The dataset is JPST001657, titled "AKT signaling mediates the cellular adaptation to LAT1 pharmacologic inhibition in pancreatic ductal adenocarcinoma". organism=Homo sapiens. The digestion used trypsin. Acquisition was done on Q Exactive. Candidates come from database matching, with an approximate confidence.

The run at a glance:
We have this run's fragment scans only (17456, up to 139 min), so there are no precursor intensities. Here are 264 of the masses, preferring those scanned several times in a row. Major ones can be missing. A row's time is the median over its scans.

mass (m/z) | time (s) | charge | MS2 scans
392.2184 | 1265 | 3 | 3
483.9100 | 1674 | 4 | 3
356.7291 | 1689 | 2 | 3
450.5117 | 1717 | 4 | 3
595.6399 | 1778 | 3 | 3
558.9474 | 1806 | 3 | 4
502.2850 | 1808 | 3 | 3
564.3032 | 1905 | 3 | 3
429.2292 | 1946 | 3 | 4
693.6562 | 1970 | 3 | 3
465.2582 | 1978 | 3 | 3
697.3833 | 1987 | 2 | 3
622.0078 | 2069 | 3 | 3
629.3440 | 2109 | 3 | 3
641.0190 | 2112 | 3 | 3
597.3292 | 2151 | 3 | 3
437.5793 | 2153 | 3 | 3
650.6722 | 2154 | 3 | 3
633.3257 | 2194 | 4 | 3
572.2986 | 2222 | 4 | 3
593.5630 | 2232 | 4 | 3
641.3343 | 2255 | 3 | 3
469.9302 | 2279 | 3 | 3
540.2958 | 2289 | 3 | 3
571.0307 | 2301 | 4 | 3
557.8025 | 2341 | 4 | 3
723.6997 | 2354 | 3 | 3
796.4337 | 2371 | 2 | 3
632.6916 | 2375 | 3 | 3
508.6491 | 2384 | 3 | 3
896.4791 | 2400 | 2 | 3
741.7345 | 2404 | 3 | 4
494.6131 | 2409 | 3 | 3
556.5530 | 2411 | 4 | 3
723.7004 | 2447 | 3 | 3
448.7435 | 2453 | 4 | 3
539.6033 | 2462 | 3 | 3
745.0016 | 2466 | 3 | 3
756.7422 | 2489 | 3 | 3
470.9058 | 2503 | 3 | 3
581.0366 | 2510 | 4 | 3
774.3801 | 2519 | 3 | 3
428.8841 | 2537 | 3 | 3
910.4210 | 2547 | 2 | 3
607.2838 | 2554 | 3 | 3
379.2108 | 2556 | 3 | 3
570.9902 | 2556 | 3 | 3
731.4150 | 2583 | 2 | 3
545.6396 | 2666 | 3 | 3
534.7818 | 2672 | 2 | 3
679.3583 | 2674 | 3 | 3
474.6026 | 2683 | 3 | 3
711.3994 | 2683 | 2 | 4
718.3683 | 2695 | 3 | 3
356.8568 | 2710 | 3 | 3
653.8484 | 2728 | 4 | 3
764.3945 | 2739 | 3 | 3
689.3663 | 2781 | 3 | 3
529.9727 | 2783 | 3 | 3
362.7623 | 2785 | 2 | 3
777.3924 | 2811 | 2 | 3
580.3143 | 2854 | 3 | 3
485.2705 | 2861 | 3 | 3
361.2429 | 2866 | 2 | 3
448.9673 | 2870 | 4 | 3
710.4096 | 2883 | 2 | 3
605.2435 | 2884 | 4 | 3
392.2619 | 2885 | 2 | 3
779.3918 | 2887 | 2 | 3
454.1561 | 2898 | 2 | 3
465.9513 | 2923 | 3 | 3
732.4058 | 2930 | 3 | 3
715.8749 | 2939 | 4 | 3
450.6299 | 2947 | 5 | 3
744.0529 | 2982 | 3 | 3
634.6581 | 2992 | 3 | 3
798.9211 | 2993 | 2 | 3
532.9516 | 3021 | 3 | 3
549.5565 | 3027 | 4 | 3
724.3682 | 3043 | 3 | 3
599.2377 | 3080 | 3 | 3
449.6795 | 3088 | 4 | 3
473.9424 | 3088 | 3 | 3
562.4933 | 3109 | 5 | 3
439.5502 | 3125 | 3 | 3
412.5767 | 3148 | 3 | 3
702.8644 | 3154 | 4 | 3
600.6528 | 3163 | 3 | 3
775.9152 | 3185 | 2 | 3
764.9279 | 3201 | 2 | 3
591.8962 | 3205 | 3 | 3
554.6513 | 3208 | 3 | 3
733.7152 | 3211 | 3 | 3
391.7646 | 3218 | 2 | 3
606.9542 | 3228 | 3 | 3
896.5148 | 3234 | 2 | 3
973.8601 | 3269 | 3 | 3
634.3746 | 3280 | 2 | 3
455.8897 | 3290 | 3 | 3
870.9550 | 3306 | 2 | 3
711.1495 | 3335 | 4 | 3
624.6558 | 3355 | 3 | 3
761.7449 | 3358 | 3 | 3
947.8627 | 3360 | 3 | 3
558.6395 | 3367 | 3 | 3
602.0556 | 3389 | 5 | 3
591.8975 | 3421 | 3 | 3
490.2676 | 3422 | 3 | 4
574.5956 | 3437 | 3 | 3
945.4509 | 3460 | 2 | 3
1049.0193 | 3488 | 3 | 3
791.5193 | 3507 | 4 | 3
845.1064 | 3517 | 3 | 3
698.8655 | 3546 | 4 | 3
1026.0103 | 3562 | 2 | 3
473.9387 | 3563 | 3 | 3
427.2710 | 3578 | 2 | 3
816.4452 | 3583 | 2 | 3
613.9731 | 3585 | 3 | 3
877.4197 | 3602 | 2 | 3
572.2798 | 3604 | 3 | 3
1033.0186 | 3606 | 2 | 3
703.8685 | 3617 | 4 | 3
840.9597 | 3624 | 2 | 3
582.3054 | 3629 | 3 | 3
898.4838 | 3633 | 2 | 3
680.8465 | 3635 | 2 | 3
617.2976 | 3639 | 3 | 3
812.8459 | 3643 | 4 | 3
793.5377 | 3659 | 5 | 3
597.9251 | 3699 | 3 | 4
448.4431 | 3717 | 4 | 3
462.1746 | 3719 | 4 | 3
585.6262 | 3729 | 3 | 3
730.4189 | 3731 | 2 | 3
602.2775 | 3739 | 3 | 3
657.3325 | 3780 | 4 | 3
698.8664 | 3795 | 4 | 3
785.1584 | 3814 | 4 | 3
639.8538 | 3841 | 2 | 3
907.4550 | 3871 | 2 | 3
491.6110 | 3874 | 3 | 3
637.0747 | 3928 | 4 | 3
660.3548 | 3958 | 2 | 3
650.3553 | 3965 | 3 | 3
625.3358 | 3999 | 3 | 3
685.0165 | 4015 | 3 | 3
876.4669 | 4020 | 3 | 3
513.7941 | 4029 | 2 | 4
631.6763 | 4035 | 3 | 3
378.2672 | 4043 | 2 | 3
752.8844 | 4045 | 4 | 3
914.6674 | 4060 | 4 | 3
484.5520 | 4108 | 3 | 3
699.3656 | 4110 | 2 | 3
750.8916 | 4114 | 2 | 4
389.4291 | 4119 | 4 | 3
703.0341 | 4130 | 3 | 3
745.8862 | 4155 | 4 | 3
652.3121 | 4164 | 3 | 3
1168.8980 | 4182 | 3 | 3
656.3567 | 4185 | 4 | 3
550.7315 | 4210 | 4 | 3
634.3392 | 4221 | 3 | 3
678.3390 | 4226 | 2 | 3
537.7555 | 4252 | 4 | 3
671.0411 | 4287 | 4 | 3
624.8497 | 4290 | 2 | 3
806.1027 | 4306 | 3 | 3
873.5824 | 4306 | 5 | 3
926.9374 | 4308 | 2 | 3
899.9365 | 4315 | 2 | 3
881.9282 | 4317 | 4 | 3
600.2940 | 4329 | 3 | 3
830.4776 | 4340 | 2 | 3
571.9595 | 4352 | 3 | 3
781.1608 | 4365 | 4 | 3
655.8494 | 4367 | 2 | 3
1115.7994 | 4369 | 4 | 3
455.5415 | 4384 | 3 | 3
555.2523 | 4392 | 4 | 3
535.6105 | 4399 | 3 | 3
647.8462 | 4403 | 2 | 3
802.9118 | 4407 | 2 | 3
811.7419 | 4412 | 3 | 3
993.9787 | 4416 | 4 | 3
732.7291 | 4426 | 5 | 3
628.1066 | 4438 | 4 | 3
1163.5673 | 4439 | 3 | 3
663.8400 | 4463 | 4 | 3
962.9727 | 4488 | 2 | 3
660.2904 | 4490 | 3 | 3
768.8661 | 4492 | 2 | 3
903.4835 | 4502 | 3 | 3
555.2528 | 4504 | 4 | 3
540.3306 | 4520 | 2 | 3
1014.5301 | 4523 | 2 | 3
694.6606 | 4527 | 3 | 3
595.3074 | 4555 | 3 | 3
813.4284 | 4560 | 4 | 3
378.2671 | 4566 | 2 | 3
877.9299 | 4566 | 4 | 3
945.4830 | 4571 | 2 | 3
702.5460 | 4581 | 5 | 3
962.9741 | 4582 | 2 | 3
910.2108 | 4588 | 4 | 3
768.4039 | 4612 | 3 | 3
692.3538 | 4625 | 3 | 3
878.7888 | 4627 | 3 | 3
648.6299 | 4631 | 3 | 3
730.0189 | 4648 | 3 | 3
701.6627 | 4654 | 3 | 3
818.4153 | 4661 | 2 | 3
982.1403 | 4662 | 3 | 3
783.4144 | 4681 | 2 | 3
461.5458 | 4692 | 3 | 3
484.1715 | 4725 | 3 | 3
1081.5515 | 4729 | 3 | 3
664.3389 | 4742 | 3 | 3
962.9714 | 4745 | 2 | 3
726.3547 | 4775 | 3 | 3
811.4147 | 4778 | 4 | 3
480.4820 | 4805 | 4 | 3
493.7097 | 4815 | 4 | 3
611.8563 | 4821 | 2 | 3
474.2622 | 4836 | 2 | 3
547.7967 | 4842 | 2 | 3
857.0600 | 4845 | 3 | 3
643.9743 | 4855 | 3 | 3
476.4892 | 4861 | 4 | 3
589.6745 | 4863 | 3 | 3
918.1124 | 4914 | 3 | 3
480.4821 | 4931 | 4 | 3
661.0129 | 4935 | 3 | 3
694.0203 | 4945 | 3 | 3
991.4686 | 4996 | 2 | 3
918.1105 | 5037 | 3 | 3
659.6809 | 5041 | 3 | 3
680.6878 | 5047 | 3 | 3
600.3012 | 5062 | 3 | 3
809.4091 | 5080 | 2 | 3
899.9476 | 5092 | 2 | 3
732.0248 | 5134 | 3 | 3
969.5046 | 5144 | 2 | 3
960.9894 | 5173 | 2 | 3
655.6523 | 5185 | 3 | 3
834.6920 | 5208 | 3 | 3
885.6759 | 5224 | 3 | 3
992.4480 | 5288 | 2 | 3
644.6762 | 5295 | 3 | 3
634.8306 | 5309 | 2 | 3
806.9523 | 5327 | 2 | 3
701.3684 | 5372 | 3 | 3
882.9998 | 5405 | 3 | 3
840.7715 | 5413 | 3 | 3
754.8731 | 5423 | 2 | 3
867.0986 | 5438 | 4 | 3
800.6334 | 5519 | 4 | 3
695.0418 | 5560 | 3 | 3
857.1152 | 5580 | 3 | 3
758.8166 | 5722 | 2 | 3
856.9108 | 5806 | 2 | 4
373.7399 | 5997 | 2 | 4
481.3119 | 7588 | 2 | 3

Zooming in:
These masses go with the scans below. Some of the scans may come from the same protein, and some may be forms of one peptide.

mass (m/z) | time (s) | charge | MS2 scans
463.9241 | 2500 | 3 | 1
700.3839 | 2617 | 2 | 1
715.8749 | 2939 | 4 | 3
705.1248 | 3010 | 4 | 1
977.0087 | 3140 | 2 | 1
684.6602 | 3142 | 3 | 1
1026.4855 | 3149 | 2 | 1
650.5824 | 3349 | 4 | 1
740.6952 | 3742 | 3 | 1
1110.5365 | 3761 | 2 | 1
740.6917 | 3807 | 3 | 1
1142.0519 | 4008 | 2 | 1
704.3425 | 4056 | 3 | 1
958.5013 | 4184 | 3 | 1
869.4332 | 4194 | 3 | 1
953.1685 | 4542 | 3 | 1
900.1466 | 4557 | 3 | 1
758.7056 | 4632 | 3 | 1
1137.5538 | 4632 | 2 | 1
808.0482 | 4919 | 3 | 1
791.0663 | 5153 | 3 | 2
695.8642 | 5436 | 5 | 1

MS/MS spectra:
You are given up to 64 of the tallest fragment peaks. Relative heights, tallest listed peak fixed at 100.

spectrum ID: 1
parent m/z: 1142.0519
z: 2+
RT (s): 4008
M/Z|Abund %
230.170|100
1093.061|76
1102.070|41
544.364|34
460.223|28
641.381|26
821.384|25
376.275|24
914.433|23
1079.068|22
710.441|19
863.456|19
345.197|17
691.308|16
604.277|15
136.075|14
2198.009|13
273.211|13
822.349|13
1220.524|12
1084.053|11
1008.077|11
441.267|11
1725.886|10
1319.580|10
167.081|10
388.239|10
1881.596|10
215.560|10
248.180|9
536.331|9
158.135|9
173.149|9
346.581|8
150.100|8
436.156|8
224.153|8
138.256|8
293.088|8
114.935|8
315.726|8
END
Peptide: (tmt)-DDGSSMSFYVRPS(ph)PAK(tmt) with an M+1 precursor [0.80]; alternatively (tmt)-DDGSSMS(ph)FYVRPSPAK(tmt) with an M+1 precursor [0.05]
The site of the modification is ambiguous.
Protein: Telomeric repeat-binding factor 2-interacting protein 1 (TERF2IP, Q9NYB0)
Peak assignments, taking the likeliest candidate: cleaved tag at 230.17, y3+ at 544.36, b2+ at 460.22, y1+ at 376.28, y5-H3PO4+ at 710.44, b1+ at 345.20, b5+ at 691.31, b4+ at 604.28, immonium Y at 136.08, b6+ at 822.35

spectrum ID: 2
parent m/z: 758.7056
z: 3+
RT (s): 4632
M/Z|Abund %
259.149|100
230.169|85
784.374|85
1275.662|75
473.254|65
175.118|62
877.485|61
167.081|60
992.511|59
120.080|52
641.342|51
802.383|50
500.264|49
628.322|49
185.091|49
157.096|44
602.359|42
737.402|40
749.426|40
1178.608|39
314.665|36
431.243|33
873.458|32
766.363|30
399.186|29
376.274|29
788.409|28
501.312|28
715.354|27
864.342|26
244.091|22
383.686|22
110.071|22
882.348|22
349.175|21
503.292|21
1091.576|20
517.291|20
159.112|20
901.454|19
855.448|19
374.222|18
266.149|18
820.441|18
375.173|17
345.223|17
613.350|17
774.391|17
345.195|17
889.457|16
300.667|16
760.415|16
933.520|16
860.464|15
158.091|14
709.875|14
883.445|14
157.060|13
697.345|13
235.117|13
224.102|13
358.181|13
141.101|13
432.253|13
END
Peptide: (tmt)-GSGS(ph)QSSVPSVDQFTGVGIR [0.98]
Protein: Structural maintenance of chromosomes protein 3 (SMC3, Q9UQE7)
Peak assignments: cleaved tag at 230.17, y12+ at 1275.66, y1+ at 175.12, y8+ at 877.49, PS-H2O internal at 167.08, y9+ at 992.51, immonium F at 120.08, b7-H3PO4+ at 802.38, b4-H3PO4+ at 500.26, b5-H3PO4+ at 628.32, PS internal at 185.09, GV internal at 157.10, y6+ at 602.36, y7+ at 749.43, y11+ at 1178.61, b3+ at 431.24, PSVD internal at 399.19, y5+ at 501.31, b6-H3PO4+ at 715.35, DQ internal at 244.09, b7-H2O+ at 882.35, y10+ at 1091.58, b8-H3PO4+ at 901.45, b2+ at 374.22, y3+ at 345.22, y8-NH3+ at 860.46, y1-NH3+ at 158.09

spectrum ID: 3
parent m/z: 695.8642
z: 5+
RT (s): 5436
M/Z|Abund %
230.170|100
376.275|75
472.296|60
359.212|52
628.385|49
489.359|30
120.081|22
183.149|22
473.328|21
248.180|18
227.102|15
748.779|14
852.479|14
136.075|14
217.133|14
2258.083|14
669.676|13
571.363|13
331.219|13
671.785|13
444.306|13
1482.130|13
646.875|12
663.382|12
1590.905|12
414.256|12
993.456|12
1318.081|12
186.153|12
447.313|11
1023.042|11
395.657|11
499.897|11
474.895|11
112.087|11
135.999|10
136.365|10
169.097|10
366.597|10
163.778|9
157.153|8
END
Peptide: unassigned

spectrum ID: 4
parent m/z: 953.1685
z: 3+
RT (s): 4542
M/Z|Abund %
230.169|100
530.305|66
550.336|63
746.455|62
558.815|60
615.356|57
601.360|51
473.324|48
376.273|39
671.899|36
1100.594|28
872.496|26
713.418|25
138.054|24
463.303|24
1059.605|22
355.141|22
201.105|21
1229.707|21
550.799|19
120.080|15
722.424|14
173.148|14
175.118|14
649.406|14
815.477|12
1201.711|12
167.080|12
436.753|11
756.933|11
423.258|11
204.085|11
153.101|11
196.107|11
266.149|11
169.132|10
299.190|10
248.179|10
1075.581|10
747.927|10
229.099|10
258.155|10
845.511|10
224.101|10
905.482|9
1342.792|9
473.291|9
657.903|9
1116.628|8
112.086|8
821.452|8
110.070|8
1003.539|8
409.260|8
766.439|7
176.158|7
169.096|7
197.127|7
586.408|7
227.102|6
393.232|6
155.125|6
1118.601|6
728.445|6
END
Peptide: (tmt)-EK(tmt)EVDGLLTSEPMGS(ph)PVSSK(tmt) [0.99]
Protein: Ataxin-2-like protein (ATXN2L, Q8WWM7)
Peak assignments: cleaved tag at 230.17, b5++ at 530.31, y3+ at 550.34, y5+ at 746.46, b6++ at 558.82, b7++ at 615.36, y1+ at 376.27, b8++ at 671.90, y9-H3PO4+ at 1100.59, y7-H3PO4+ at 872.50, b9-H2O++ at 713.42, y2+ at 463.30, b5+ at 1059.61, PM-CO internal at 201.11, b7+ at 1229.71, y9-H3PO4++ at 550.80, b9++ at 722.42, y4+ at 649.41, y6-H3PO4+ at 815.48, a7+ at 1201.71, y7-H3PO4++ at 436.75, b10-H2O++ at 756.93, b3++ at 423.26, PV-CO internal at 169.13, PM internal at 229.10, b3+ at 845.51, b8+ at 1342.79, b6+ at 1116.63, b11-H2O++ at 821.45, y8-H3PO4+ at 1003.54, PV internal at 197.13, EP internal at 227.10, y5-H2O+ at 728.45

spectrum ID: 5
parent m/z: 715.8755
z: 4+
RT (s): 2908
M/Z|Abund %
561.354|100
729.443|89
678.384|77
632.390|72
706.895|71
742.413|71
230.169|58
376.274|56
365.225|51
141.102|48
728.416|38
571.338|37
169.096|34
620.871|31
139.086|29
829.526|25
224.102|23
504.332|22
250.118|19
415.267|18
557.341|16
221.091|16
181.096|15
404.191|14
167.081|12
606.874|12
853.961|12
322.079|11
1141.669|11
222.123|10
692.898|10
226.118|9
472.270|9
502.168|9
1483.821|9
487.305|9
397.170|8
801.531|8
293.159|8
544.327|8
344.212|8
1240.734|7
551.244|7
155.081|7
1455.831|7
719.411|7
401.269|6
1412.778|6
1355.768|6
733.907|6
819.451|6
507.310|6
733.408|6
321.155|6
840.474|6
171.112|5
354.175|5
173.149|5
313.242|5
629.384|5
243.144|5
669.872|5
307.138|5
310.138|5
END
Peptide: unassigned

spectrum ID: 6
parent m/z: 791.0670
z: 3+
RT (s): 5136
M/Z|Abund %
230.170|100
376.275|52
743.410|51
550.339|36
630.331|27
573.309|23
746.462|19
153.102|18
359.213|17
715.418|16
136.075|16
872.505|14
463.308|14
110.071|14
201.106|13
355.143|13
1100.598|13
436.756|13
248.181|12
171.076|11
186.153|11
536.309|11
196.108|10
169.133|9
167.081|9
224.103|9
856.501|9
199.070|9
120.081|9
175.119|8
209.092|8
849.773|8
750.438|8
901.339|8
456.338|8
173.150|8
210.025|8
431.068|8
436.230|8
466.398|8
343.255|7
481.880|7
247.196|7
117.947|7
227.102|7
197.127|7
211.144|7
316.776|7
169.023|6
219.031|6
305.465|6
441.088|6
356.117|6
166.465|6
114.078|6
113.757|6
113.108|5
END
Against scan 4, the neutral mass is about 486.30 Da lighter. The peaks in common include that scan's y1+, y2+, y3+ and y5+. Moved by the same mass: scan 4's b3+ to 359.21 (b1+ here), b5+ to 573.31 (b3+ here), b6+ to 630.33 (b4+ here), b7+ to 743.41 (b5+ here), b8+ to 856.50 (b6+ here).
Peptide: (tmt)-EVDGLLTSEPMGS(ph)PVSSK(tmt) [0.99]
Protein: Ataxin-2-like protein (ATXN2L, Q8WWM7)
Peak assignments: cleaved tag at 230.17, y1+ at 376.28, b5+ at 743.41, y3+ at 550.34, b4+ at 630.33, b3+ at 573.31, y5+ at 746.46, b1+ at 359.21, a5+ at 715.42, y7-H3PO4+ at 872.51, y2+ at 463.31, y9-H3PO4+ at 1100.60, y7-H3PO4++ at 436.76, b6+ at 856.50

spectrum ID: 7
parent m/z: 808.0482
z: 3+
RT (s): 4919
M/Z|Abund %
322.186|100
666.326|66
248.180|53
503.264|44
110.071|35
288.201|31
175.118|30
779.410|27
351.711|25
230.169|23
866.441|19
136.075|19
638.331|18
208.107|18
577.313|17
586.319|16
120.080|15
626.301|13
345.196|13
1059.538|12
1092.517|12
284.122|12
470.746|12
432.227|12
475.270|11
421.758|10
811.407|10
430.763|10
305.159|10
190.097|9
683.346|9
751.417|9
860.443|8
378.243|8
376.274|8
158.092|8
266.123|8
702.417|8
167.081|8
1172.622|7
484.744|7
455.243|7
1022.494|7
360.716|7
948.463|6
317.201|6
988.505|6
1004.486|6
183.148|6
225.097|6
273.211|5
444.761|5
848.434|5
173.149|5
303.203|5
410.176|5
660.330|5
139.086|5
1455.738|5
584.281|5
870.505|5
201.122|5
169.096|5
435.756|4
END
Peptide: (tmt)-DSAYISSS(ph)PLGSHQVFDFR [0.80]; alternatively (tmt)-DSAYISS(ph)SPLGSHQVFDFR [0.15]
The site of the modification is ambiguous.
Protein: Protein TANC2 (TANC2, Q9HCD6)
Peak assignments, taking the likeliest candidate: y2+ at 322.19, b4+ at 666.33, b3+ at 503.26, immonium H at 110.07, y1+ at 175.12, b5+ at 779.41, cleaved tag at 230.17, b6+ at 866.44, immonium Y at 136.08, a4+ at 638.33, immonium F at 120.08, b1+ at 345.20, y9+ at 1092.52, b2+ at 432.23, a3+ at 475.27, y6+ at 811.41, y2-NH3+ at 305.16, y5+ at 683.35, a5+ at 751.42, y1-NH3+ at 158.09, HQ internal at 266.12, b8-H3PO4+ at 1022.49, y7+ at 948.46, a1+ at 317.20, SH internal at 225.10, b6-H2O+ at 848.43, GSHQ internal at 410.18, y4+ at 584.28, IS internal at 201.12

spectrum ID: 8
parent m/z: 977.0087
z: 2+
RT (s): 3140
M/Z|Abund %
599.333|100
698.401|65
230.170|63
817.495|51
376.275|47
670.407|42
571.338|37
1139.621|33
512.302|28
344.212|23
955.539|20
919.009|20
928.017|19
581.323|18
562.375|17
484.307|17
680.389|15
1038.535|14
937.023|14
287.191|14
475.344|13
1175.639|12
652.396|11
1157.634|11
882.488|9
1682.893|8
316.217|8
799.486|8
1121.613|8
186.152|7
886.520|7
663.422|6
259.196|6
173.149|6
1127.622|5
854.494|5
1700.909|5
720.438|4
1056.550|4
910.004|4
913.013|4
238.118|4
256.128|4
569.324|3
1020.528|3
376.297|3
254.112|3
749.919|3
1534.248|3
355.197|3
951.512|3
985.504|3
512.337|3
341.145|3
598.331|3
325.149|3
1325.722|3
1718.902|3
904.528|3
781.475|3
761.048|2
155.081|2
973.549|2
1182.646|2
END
Peptide: (tmt)-GGPASVPSS(ph)SPGTSVK(tmt) [0.55]; alternatively (tmt)-GGPASVPSSS(ph)PGTSVK(tmt) [0.40]
The site of the modification is ambiguous.
Protein: Cytoplasmic dynein 1 light intermediate chain 2 (DYNC1LI2, O43237)
Peak assignments, taking the likeliest candidate: b5+ at 599.33, b6+ at 698.40, cleaved tag at 230.17, y6+ at 817.50, y1+ at 376.28, a6+ at 670.41, a5+ at 571.34, b4+ at 512.30, b2+ at 344.21, precursor-H3PO4++ at 928.02, b5-H2O+ at 581.32, y3+ at 562.38, a4+ at 484.31, b6-H2O+ at 680.39, b10-H3PO4+ at 1038.54, b1+ at 287.19, y2+ at 475.34, y10-H3PO4+ at 1157.63, b8+ at 882.49, a2+ at 316.22, y6-H2O+ at 799.49, y7-H2O+ at 886.52, y4+ at 663.42, a1+ at 259.20, a8+ at 854.49, y5+ at 720.44, PAS-H2O internal at 238.12, PAS internal at 256.13, PASV internal at 355.20, b9-H3PO4+ at 951.51, y7+ at 904.53, GP internal at 155.08, y8-H3PO4+ at 973.55

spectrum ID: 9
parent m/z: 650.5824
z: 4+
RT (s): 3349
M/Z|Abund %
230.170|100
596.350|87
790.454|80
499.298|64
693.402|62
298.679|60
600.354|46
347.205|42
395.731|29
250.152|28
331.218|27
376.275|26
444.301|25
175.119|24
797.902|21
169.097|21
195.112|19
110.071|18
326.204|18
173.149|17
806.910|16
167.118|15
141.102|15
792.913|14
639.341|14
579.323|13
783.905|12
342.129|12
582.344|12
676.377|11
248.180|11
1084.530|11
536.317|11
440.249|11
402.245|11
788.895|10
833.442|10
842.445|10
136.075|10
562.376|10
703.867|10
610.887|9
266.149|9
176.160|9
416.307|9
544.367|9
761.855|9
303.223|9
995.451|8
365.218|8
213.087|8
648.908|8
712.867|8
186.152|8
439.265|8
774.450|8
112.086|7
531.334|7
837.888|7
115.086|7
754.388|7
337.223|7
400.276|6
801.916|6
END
Peptide: (tmt)-TLSS(ph)PSNRPSGETSVPPPPAVGR [0.90]
Protein: Ataxin-2-like protein (ATXN2L, Q8WWM7)
Peak assignments: cleaved tag at 230.17, y6+ at 596.35, y8+ at 790.45, y5+ at 499.30, y7+ at 693.40, y6++ at 298.68, b4-H3PO4+ at 600.35, y7++ at 347.21, y8++ at 395.73, y5++ at 250.15, b1+ at 331.22, b2+ at 444.30, y1+ at 175.12, PA internal at 169.10, PP internal at 195.11, b14-H3PO4++ at 806.91, PP-CO internal at 167.12, PA-CO internal at 141.10, y6-NH3+ at 579.32, y7-NH3+ at 676.38, y4+ at 402.25, PPA internal at 266.15, a2+ at 416.31, b12++ at 761.86, a1+ at 303.22, PPAV internal at 365.22, b12-H3PO4++ at 712.87, immonium R-NH3 at 112.09, b3+ at 531.33

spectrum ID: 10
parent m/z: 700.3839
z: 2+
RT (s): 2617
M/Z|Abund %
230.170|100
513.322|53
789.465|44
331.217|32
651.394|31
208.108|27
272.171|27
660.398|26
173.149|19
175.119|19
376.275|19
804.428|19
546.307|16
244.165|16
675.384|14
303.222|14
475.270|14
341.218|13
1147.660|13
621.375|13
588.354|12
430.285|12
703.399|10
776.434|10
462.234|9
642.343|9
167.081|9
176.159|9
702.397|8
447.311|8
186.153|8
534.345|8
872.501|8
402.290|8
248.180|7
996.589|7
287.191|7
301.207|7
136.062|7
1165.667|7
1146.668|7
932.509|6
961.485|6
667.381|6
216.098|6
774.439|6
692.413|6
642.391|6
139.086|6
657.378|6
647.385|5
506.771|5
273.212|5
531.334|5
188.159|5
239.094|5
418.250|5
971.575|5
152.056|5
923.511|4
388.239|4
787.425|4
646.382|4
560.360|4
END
Peptide: (tmt)-TVT(ph)PASSAK(tmt) [0.99]
Protein: Dihydropyrimidinase-related protein 2 (DPYSL2, Q16555)
Peak assignments: cleaved tag at 230.17, b3-H3PO4+ at 513.32, y6+ at 789.47, b1+ at 331.22, precursor-H3PO4++ at 651.39, y1+ at 376.28, y5-NH3+ at 675.38, a1+ at 303.22, y4+ at 621.38, b2+ at 430.29, y2+ at 447.31, y3+ at 534.35, y7-H3PO4+ at 872.50, a2+ at 402.29, y5+ at 692.41, y8-H3PO4+ at 971.58

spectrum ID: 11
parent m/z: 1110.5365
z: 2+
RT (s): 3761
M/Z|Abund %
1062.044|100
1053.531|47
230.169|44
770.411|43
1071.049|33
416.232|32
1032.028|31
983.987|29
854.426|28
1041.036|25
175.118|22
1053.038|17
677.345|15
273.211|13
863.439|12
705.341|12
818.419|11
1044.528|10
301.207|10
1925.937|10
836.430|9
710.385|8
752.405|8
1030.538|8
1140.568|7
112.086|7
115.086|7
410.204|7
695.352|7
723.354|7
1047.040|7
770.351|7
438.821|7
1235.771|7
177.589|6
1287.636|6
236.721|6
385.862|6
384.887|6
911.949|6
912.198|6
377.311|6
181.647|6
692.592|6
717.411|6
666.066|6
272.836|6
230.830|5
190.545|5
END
Peptide: (tmt)-ADS(ph)GYLFSGSRPPSQVSR [0.90]
Protein: Transmembrane protein 201 (TMEM201, Q5SNT2)
Peak assignments: y10-NH3+ at 1053.53, cleaved tag at 230.17, y7+ at 770.41, b2+ at 416.23, y1+ at 175.12, a1+ at 273.21, b5-H3PO4+ at 705.34, b6-H3PO4+ at 818.42, b1+ at 301.21, y7-H2O+ at 752.41, y11-NH3+ at 1140.57, immonium R-NH3 at 112.09, PPSQ internal at 410.20, y12-NH3+ at 1287.64

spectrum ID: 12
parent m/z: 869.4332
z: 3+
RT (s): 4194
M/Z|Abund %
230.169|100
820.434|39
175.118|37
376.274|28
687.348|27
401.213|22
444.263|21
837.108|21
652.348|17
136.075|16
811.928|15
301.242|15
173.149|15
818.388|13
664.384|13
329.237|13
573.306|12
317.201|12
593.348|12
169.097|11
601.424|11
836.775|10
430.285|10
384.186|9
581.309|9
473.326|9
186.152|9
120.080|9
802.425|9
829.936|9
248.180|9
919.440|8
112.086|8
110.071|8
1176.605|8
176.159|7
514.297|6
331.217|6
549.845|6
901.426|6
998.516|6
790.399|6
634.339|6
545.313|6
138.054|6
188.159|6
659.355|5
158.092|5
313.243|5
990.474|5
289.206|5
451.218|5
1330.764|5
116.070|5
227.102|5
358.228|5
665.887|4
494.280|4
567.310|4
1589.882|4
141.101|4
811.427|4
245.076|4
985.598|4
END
Peptide: (tmt)-VDENMTASTYS(ph)LNK(tmt)IPER [0.95]
Protein: Protein TANC2 (TANC2, Q9HCD6)
Peak assignments: cleaved tag at 230.17, y1+ at 175.12, b4+ at 687.35, y3+ at 401.21, b2+ at 444.26, precursor-H3PO4+++ isotope at 837.11, immonium Y at 136.08, a1+ at 301.24, b5+ at 818.39, b1+ at 329.24, b3+ at 573.31, precursor-H3PO4+++ at 836.78, y3-NH3+ at 384.19, b6+ at 919.44, immonium R-NH3 at 112.09, y4+ at 514.30, y7++ at 549.85, b6-H2O+ at 901.43, a5+ at 790.40, a3+ at 545.31, a4+ at 659.36, y1-NH3+ at 158.09, b7+ at 990.47, y9-H3PO4+ at 1330.76, y9-H3PO4++ at 665.89, y12-H3PO4+ at 1589.88, y6+ at 985.60

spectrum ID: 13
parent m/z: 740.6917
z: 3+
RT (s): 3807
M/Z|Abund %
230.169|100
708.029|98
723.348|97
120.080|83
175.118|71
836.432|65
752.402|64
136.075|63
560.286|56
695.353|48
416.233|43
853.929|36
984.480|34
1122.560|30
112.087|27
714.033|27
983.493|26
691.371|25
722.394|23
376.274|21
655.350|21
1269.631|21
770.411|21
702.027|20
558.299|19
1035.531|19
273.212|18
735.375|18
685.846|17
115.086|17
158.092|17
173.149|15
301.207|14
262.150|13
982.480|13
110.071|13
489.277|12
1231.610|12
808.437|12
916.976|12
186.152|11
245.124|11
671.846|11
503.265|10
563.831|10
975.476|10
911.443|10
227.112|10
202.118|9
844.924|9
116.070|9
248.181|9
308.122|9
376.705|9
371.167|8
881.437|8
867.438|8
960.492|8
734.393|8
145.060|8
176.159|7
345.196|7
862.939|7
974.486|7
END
The same neutral mass as scan 11, at another charge. A modification may sit on another residue here, which would move the fragments between the two sites. Recurring here: scan 11's b1+, b2+ and y1+.
Peptide: (tmt)-ADSGYLFSGSRPPS(ph)QVSR [0.98]
Protein: Transmembrane protein 201 (TMEM201, Q5SNT2)
Peak assignments: cleaved tag at 230.17, precursor-H3PO4+++ at 708.03, b5+ at 723.35, immonium F at 120.08, y1+ at 175.12, b6+ at 836.43, y7-H3PO4+ at 752.40, immonium Y at 136.08, b4+ at 560.29, a5+ at 695.35, b2+ at 416.23, y16-H3PO4++ at 853.93, immonium R-NH3 at 112.09, b7+ at 983.49, y6-H3PO4+ at 655.35, y5-H3PO4+ at 558.30, a1+ at 273.21, b11++ at 685.85, y1-NH3+ at 158.09, b1+ at 301.21, y2+ at 262.15, y4+ at 489.28, a6+ at 808.44, y2-NH3+ at 245.12, b3+ at 503.27, y17-H3PO4++ at 911.44, SGY internal at 308.12, y7-H3PO4++ at 376.71, b15-H3PO4++ at 881.44, SG internal at 145.06, b17-H3PO4++ at 974.49

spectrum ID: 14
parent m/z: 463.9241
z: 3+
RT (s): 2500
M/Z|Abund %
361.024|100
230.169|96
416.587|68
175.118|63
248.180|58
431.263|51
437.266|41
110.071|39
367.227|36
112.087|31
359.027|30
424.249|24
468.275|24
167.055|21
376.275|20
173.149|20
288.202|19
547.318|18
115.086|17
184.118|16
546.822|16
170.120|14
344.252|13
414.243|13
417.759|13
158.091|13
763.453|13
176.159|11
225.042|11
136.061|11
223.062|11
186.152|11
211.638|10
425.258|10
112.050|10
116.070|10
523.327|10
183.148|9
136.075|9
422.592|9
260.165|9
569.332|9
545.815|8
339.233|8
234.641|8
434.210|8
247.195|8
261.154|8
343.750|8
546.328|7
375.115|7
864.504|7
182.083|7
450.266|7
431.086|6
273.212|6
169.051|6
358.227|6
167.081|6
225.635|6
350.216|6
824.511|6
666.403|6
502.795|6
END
Peptide: (tmt)-HTPLRTS(ph)LR [0.70]; alternatively (tmt)-HTPLRT(ph)SLR [0.25]
The site of the modification is ambiguous.
Protein: Protein TANC2 (TANC2, Q9HCD6)
Peak assignments, taking the likeliest candidate: cleaved tag at 230.17, y1+ at 175.12, precursor-H3PO4+++ at 431.26, immonium H at 110.07, b1+ at 367.23, immonium R-NH3 at 112.09, b2+ at 468.28, y2+ at 288.20, b3-H2O+ at 547.32, b1++ at 184.12, b5++ at 417.76, y1-NH3+ at 158.09, a1+ at 339.23, b2++ at 234.64, b2-H2O+ at 450.27, b2-H2O++ at 225.64, y7-H3PO4+ at 824.51, b7-H3PO4++ at 502.80

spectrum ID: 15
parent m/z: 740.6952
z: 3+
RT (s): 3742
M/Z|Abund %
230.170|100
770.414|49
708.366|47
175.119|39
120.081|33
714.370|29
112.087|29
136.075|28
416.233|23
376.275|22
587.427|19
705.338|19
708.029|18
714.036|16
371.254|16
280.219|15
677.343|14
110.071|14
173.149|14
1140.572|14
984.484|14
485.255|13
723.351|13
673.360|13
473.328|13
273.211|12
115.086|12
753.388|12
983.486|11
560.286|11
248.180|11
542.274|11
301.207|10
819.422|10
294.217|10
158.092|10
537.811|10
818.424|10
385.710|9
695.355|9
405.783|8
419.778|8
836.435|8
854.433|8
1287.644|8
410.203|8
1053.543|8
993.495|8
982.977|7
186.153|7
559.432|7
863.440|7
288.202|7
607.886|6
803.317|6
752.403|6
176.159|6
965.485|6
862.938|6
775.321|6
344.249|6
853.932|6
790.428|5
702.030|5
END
The same neutral mass as scan 11, in a different charge state and at about the same time. Recurring here: scan 11's b1+, b2+, y1+ and y7+.
Peptide: (tmt)-ADS(ph)GYLFSGSRPPSQVSR [0.99]
Protein: Transmembrane protein 201 (TMEM201, Q5SNT2)
Peak assignments: cleaved tag at 230.17, y7+ at 770.41, y1+ at 175.12, immonium F at 120.08, immonium R-NH3 at 112.09, immonium Y at 136.08, b2+ at 416.23, b5-H3PO4+ at 705.34, precursor-H3PO4+++ at 708.03, y11-NH3+ at 1140.57, b3-H3PO4+ at 485.26, y6+ at 673.36, a1+ at 273.21, y7-NH3+ at 753.39, b4-H3PO4+ at 542.27, b1+ at 301.21, y15++ at 819.42, y1-NH3+ at 158.09, b6-H3PO4+ at 818.42, y7++ at 385.71, y16-H3PO4++ isotope at 854.43, y12-NH3+ at 1287.64, PPSQ internal at 410.20, y10-NH3+ at 1053.54, b5+ at 803.32, y7-H2O+ at 752.40, b7-H3PO4+ at 965.49, a5+ at 775.32, y16-H3PO4++ at 853.93

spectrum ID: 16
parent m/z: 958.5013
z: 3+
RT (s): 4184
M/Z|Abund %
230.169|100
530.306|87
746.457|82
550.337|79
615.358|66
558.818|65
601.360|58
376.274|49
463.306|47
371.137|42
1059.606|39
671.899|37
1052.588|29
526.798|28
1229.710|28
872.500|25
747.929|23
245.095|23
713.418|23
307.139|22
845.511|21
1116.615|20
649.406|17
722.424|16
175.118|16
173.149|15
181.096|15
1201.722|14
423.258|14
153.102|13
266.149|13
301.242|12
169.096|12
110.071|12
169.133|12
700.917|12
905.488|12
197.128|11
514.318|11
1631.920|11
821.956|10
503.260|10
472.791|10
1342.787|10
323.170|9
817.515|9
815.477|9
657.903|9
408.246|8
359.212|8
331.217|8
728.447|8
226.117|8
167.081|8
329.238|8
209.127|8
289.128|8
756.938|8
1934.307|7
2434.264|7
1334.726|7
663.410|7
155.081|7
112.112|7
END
Relative to scan 4, this peptide measures about 16.00 Da heavier. The peaks in common include that scan's b8+, b8++, b9++, y1+, y2+, y3+, y4+ and y5+.
Peptide: (tmt)-EK(tmt)EVDGLLTSEPM(ox)GS(ph)PVSSK(tmt) [0.95]
Protein: Ataxin-2-like protein (ATXN2L, Q8WWM7)
Peak assignments: cleaved tag at 230.17, b5++ at 530.31, y5+ at 746.46, y3+ at 550.34, b7++ at 615.36, b6++ at 558.82, y1+ at 376.27, y2+ at 463.31, b5+ at 1059.61, b8++ at 671.90, b7+ at 1229.71, y7-H3PO4+ at 872.50, PM(ox) internal at 245.10, b9-H2O++ at 713.42, b3+ at 845.51, y4+ at 649.41, b9++ at 722.42, a7+ at 1201.72, b3++ at 423.26, PV-CO internal at 169.13, PV internal at 197.13, b4++ at 472.79, b8+ at 1342.79, a3+ at 817.52, y6-H3PO4+ at 815.48, y6-H3PO4++ at 408.25, b1+ at 359.21, a1+ at 331.22, y5-H2O+ at 728.45, b10-H2O++ at 756.94

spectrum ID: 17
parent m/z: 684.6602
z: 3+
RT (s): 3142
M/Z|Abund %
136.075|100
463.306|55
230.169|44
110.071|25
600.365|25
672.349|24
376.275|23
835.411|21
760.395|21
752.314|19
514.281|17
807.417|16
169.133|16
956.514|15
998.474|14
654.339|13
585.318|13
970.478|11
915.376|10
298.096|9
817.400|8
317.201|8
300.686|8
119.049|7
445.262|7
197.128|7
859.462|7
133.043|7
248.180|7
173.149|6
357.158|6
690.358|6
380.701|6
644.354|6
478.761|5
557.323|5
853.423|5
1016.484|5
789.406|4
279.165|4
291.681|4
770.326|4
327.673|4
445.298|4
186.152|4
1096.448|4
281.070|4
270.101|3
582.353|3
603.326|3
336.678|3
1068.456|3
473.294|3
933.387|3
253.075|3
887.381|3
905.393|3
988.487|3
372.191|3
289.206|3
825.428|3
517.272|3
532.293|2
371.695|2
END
Peptide: (tmt)-SQS(ph)ASYYPVC(cam)HSK(tmt) [0.60]; alternatively (tmt)-SQSAS(ph)YYPVC(cam)HSK(tmt) [0.35]
The site of the modification is ambiguous.
Protein: Protein TANC2 (TANC2, Q9HCD6)
Peak assignments, taking the likeliest candidate: immonium Y at 136.08, y2+ at 463.31, cleaved tag at 230.17, immonium H at 110.07, y3+ at 600.37, b5-H3PO4+ at 672.35, y1+ at 376.28, b6-H3PO4+ at 835.41, y4+ at 760.40, b5-H2O+ at 752.31, b3-H3PO4+ at 514.28, PV-CO internal at 169.13, y6+ at 956.51, b7-H3PO4+ at 998.47, b4-H3PO4+ at 585.32, b6-H2O+ at 915.38, C(cam)H internal at 298.10, b1+ at 317.20, y3++ at 300.69, b2+ at 445.26, PV internal at 197.13, y5+ at 859.46, immonium C(cam) at 133.04, PVC(cam) internal at 357.16, y4++ at 380.70, y6++ at 478.76, y3-H2O++ at 291.68, b5+ at 770.33, y2-H2O+ at 445.30, b7+ at 1096.45, C(cam)H-CO internal at 270.10, y3-H2O+ at 582.35, a7+ at 1068.46, b6+ at 933.39, a6+ at 905.39, y4-NH3++ at 372.19, a1+ at 289.21, y4-H2O++ at 371.70

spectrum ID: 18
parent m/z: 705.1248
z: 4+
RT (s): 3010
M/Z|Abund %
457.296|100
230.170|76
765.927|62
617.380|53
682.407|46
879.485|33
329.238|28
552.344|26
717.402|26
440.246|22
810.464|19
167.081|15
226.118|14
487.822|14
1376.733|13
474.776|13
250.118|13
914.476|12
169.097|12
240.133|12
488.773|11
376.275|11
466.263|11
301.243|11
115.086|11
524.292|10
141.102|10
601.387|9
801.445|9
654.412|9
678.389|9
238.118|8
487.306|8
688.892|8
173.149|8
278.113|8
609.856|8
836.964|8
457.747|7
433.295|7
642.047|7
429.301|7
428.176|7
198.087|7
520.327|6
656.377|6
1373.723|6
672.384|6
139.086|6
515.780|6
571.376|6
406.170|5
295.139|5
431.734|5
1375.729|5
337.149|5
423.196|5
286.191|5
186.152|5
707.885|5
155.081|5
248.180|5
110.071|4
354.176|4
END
Peptide: (ac)-AASAPPPPDK(tmt)LEGGGGPAPPPAPPSTGR [0.25]; alternatively (tmt)-WGTTQAK(tmt)C(cam)SC(cam)LTALDMTGK(tmt) with an M+1 precursor [0.10]
More than one peptide fits the precursor and some of the fragments.
Protein: Pygopus homolog 2 (PYGO2, Q9BRQ0), if the peptide is right
Peak assignments, taking the likeliest candidate: cleaved tag at 230.17, y9+ at 879.49, y9++ at 440.25, b2-H2O+ at 167.08, y10++ at 488.77, y11++ at 524.29, y11-NH3++ at 515.78

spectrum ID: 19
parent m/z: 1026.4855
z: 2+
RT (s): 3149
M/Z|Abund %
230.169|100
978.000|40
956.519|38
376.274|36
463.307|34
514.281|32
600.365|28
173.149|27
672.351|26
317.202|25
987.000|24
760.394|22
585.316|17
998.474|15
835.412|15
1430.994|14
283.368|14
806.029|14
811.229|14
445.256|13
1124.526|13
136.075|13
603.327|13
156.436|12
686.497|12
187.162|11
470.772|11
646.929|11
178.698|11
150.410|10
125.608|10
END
Peptide: (tmt)-SQSAS(ph)YYPVC(cam)HSK(tmt) [0.90]; alternatively (tmt)-SQS(ph)ASYYPVC(cam)HSK(tmt) [0.05]
The site of the modification is ambiguous.
Protein: Protein TANC2 (TANC2, Q9HCD6)
Peak assignments, taking the likeliest candidate: cleaved tag at 230.17, y6+ at 956.52, y1+ at 376.27, y2+ at 463.31, b3-H2O+ at 514.28, y3+ at 600.37, b5-H3PO4+ at 672.35, b1+ at 317.20, y4+ at 760.39, b4-H2O+ at 585.32, b7-H3PO4+ at 998.47, b6-H3PO4+ at 835.41, b2+ at 445.26, immonium Y at 136.08, b4+ at 603.33

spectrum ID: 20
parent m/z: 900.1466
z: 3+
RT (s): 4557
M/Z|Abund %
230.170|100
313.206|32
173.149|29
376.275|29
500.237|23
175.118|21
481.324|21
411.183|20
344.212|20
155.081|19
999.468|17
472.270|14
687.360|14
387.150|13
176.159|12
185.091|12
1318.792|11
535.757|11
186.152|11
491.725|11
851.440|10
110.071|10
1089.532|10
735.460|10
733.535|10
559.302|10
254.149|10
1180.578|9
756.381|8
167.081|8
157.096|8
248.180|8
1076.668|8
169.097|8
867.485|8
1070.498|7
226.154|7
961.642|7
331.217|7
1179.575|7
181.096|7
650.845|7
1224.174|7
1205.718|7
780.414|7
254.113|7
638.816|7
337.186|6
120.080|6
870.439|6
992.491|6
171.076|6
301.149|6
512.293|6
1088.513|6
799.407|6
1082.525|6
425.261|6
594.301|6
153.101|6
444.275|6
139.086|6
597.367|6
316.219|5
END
Peptide: (tmt)-NQSQS(ph)QDALVLEDVEK(tmt)K(tmt) [0.99]
Protein: ATP-binding cassette sub-family C member 2 (ABCC2, Q92887)
Peak assignments: cleaved tag at 230.17, y1+ at 376.28, y4++ at 481.32, b1+ at 344.21, b7-H3PO4+ at 999.47, b2+ at 472.27, b4+ at 687.36, y7+ at 1318.79, y2+ at 733.54, b3+ at 559.30, b5-H3PO4+ at 756.38, y5+ at 1076.67, precursor-H3PO4+++ at 867.49, b8-H3PO4+ at 1070.50, y4+ at 961.64, y6+ at 1205.72, a2+ at 444.28, a1+ at 316.22

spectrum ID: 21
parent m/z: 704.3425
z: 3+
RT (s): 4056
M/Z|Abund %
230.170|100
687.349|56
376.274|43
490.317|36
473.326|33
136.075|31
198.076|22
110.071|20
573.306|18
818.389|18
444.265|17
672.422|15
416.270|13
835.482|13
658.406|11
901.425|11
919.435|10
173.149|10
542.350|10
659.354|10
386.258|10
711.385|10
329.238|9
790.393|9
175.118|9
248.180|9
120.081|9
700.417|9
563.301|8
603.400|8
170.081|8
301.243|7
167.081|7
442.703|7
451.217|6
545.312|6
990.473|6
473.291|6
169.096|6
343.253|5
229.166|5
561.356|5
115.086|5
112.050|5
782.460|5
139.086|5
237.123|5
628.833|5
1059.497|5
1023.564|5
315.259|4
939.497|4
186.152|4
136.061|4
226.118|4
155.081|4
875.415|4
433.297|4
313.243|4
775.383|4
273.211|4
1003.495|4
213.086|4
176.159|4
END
Relative to scan 12, the neutral mass is about 495.27 Da lighter. The peaks in common include that scan's b1+, b2+, b3+, b4+, b5+, b6+ and b7+. Shifted by that mass: scan 12's y6+ to 490.32 (y2+ here).
Peptide: (tmt)-VDENMTASTYS(ph)LNK(tmt) [0.95]
Protein: Protein TANC2 (TANC2, Q9HCD6)
Peak assignments: cleaved tag at 230.17, b4+ at 687.35, y1+ at 376.27, y2+ at 490.32, immonium Y at 136.08, b3+ at 573.31, b5+ at 818.39, b2+ at 444.27, y4-H3PO4+ at 672.42, a2+ at 416.27, y5-H3PO4+ at 835.48, b6-H2O+ at 901.43, b6+ at 919.44, a4+ at 659.35, b1+ at 329.24, a5+ at 790.39, y3+ at 603.40, a1+ at 301.24, a3+ at 545.31, b7+ at 990.47, y2-NH3+ at 473.29, b8-H2O+ at 1059.50, y7-H3PO4+ at 1023.56

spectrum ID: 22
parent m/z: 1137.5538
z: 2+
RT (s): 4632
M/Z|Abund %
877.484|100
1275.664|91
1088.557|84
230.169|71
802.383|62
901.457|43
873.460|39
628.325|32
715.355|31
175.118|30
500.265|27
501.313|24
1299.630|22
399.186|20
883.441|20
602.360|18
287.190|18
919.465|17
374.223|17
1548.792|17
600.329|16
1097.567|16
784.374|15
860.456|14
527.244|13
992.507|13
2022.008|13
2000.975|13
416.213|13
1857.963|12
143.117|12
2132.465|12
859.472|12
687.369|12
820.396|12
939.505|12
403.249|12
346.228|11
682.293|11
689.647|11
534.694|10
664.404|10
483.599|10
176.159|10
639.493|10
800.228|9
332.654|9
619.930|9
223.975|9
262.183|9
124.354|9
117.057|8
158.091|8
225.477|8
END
The same neutral mass as scan 2, at another charge and at about the same time. Shared peaks include that scan's b2+, y1+, y5+, y6+, y8+, y9+ and y12+.
Peptide: (tmt)-GSGS(ph)QSSVPSVDQFTGVGIR [0.85]; alternatively (tmt)-GSGSQSSVPS(ph)VDQFTGVGIR [0.10]
The site of the modification is ambiguous.
Protein: Structural maintenance of chromosomes protein 3 (SMC3, Q9UQE7)
Peak assignments, taking the likeliest candidate: y8+ at 877.48, y12+ at 1275.66, precursor-H3PO4++ at 1088.56, cleaved tag at 230.17, b7-H3PO4+ at 802.38, b8-H3PO4+ at 901.46, b5-H3PO4+ at 628.33, b6-H3PO4+ at 715.36, y1+ at 175.12, b4-H3PO4+ at 500.27, y5+ at 501.31, b12-H3PO4+ at 1299.63, PSVD internal at 399.19, y6+ at 602.36, b1+ at 287.19, b2+ at 374.22, y15+ at 1548.79, y8-NH3+ at 860.46, PSVDQ internal at 527.24, y9+ at 992.51, y8-H2O+ at 859.47, a3+ at 403.25, a2+ at 346.23, y1-NH3+ at 158.09

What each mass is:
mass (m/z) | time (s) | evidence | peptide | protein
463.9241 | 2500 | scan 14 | (tmt)-HTPLRTS(ph)LR (site uncertain) | TANC2
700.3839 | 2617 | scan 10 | (tmt)-TVT(ph)PASSAK(tmt) | DPYSL2
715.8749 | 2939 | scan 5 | unassigned | -
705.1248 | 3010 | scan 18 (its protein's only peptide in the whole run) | (ac)-AASAPPPPDK(tmt)LEGGGGPAPPPAPPSTGR (only a guess) | PYGO2, if the peptide is right (rests on one peptide)
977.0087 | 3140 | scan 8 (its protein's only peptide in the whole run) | (tmt)-GGPASVPSS(ph)SPGTSVK(tmt) (site uncertain) | DYNC1LI2 (rests on one peptide)
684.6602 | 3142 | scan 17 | (tmt)-SQS(ph)ASYYPVC(cam)HSK(tmt) (site uncertain) | TANC2
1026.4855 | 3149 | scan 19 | (tmt)-SQSAS(ph)YYPVC(cam)HSK(tmt) (site uncertain) | TANC2
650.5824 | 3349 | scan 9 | (tmt)-TLSS(ph)PSNRPSGETSVPPPPAVGR | ATXN2L
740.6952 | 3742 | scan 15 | (tmt)-ADS(ph)GYLFSGSRPPSQVSR | TMEM201
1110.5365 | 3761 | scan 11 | (tmt)-ADS(ph)GYLFSGSRPPSQVSR | TMEM201
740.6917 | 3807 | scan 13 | (tmt)-ADSGYLFSGSRPPS(ph)QVSR | TMEM201
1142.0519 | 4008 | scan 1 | (tmt)-DDGSSMSFYVRPS(ph)PAK(tmt) with an M+1 precursor (site uncertain) | TERF2IP
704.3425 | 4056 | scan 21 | (tmt)-VDENMTASTYS(ph)LNK(tmt) | TANC2
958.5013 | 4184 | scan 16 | (tmt)-EK(tmt)EVDGLLTSEPM(ox)GS(ph)PVSSK(tmt) | ATXN2L
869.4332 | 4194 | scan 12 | (tmt)-VDENMTASTYS(ph)LNK(tmt)IPER | TANC2
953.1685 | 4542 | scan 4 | (tmt)-EK(tmt)EVDGLLTSEPMGS(ph)PVSSK(tmt) | ATXN2L
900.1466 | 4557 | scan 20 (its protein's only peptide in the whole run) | (tmt)-NQSQS(ph)QDALVLEDVEK(tmt)K(tmt) | ABCC2 (rests on one peptide)
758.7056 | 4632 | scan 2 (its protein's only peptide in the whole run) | (tmt)-GSGS(ph)QSSVPSVDQFTGVGIR | SMC3 (rests on one peptide)
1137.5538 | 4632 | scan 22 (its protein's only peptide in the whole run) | (tmt)-GSGS(ph)QSSVPSVDQFTGVGIR (site uncertain) | SMC3 (rests on one peptide)
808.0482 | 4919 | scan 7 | (tmt)-DSAYISSS(ph)PLGSHQVFDFR (site uncertain) | TANC2
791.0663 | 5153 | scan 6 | (tmt)-EVDGLLTSEPMGS(ph)PVSSK(tmt) | ATXN2L
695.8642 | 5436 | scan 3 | unassigned | -

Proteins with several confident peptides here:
- Scans 4, 6, 9 and 16: 3 peptides of Ataxin-2-like protein (ATXN2L, Q8WWM7). These scans cover residues 421-443 and 580-599 of its 1075 residues.
- Scans 7, 12, 14, 17, 19 and 21: 5 peptides of Protein TANC2 (TANC2, Q9HCD6). These scans cover residues 228-245, 288-296, 1451-1469 and 1720-1732 of its 1990 residues.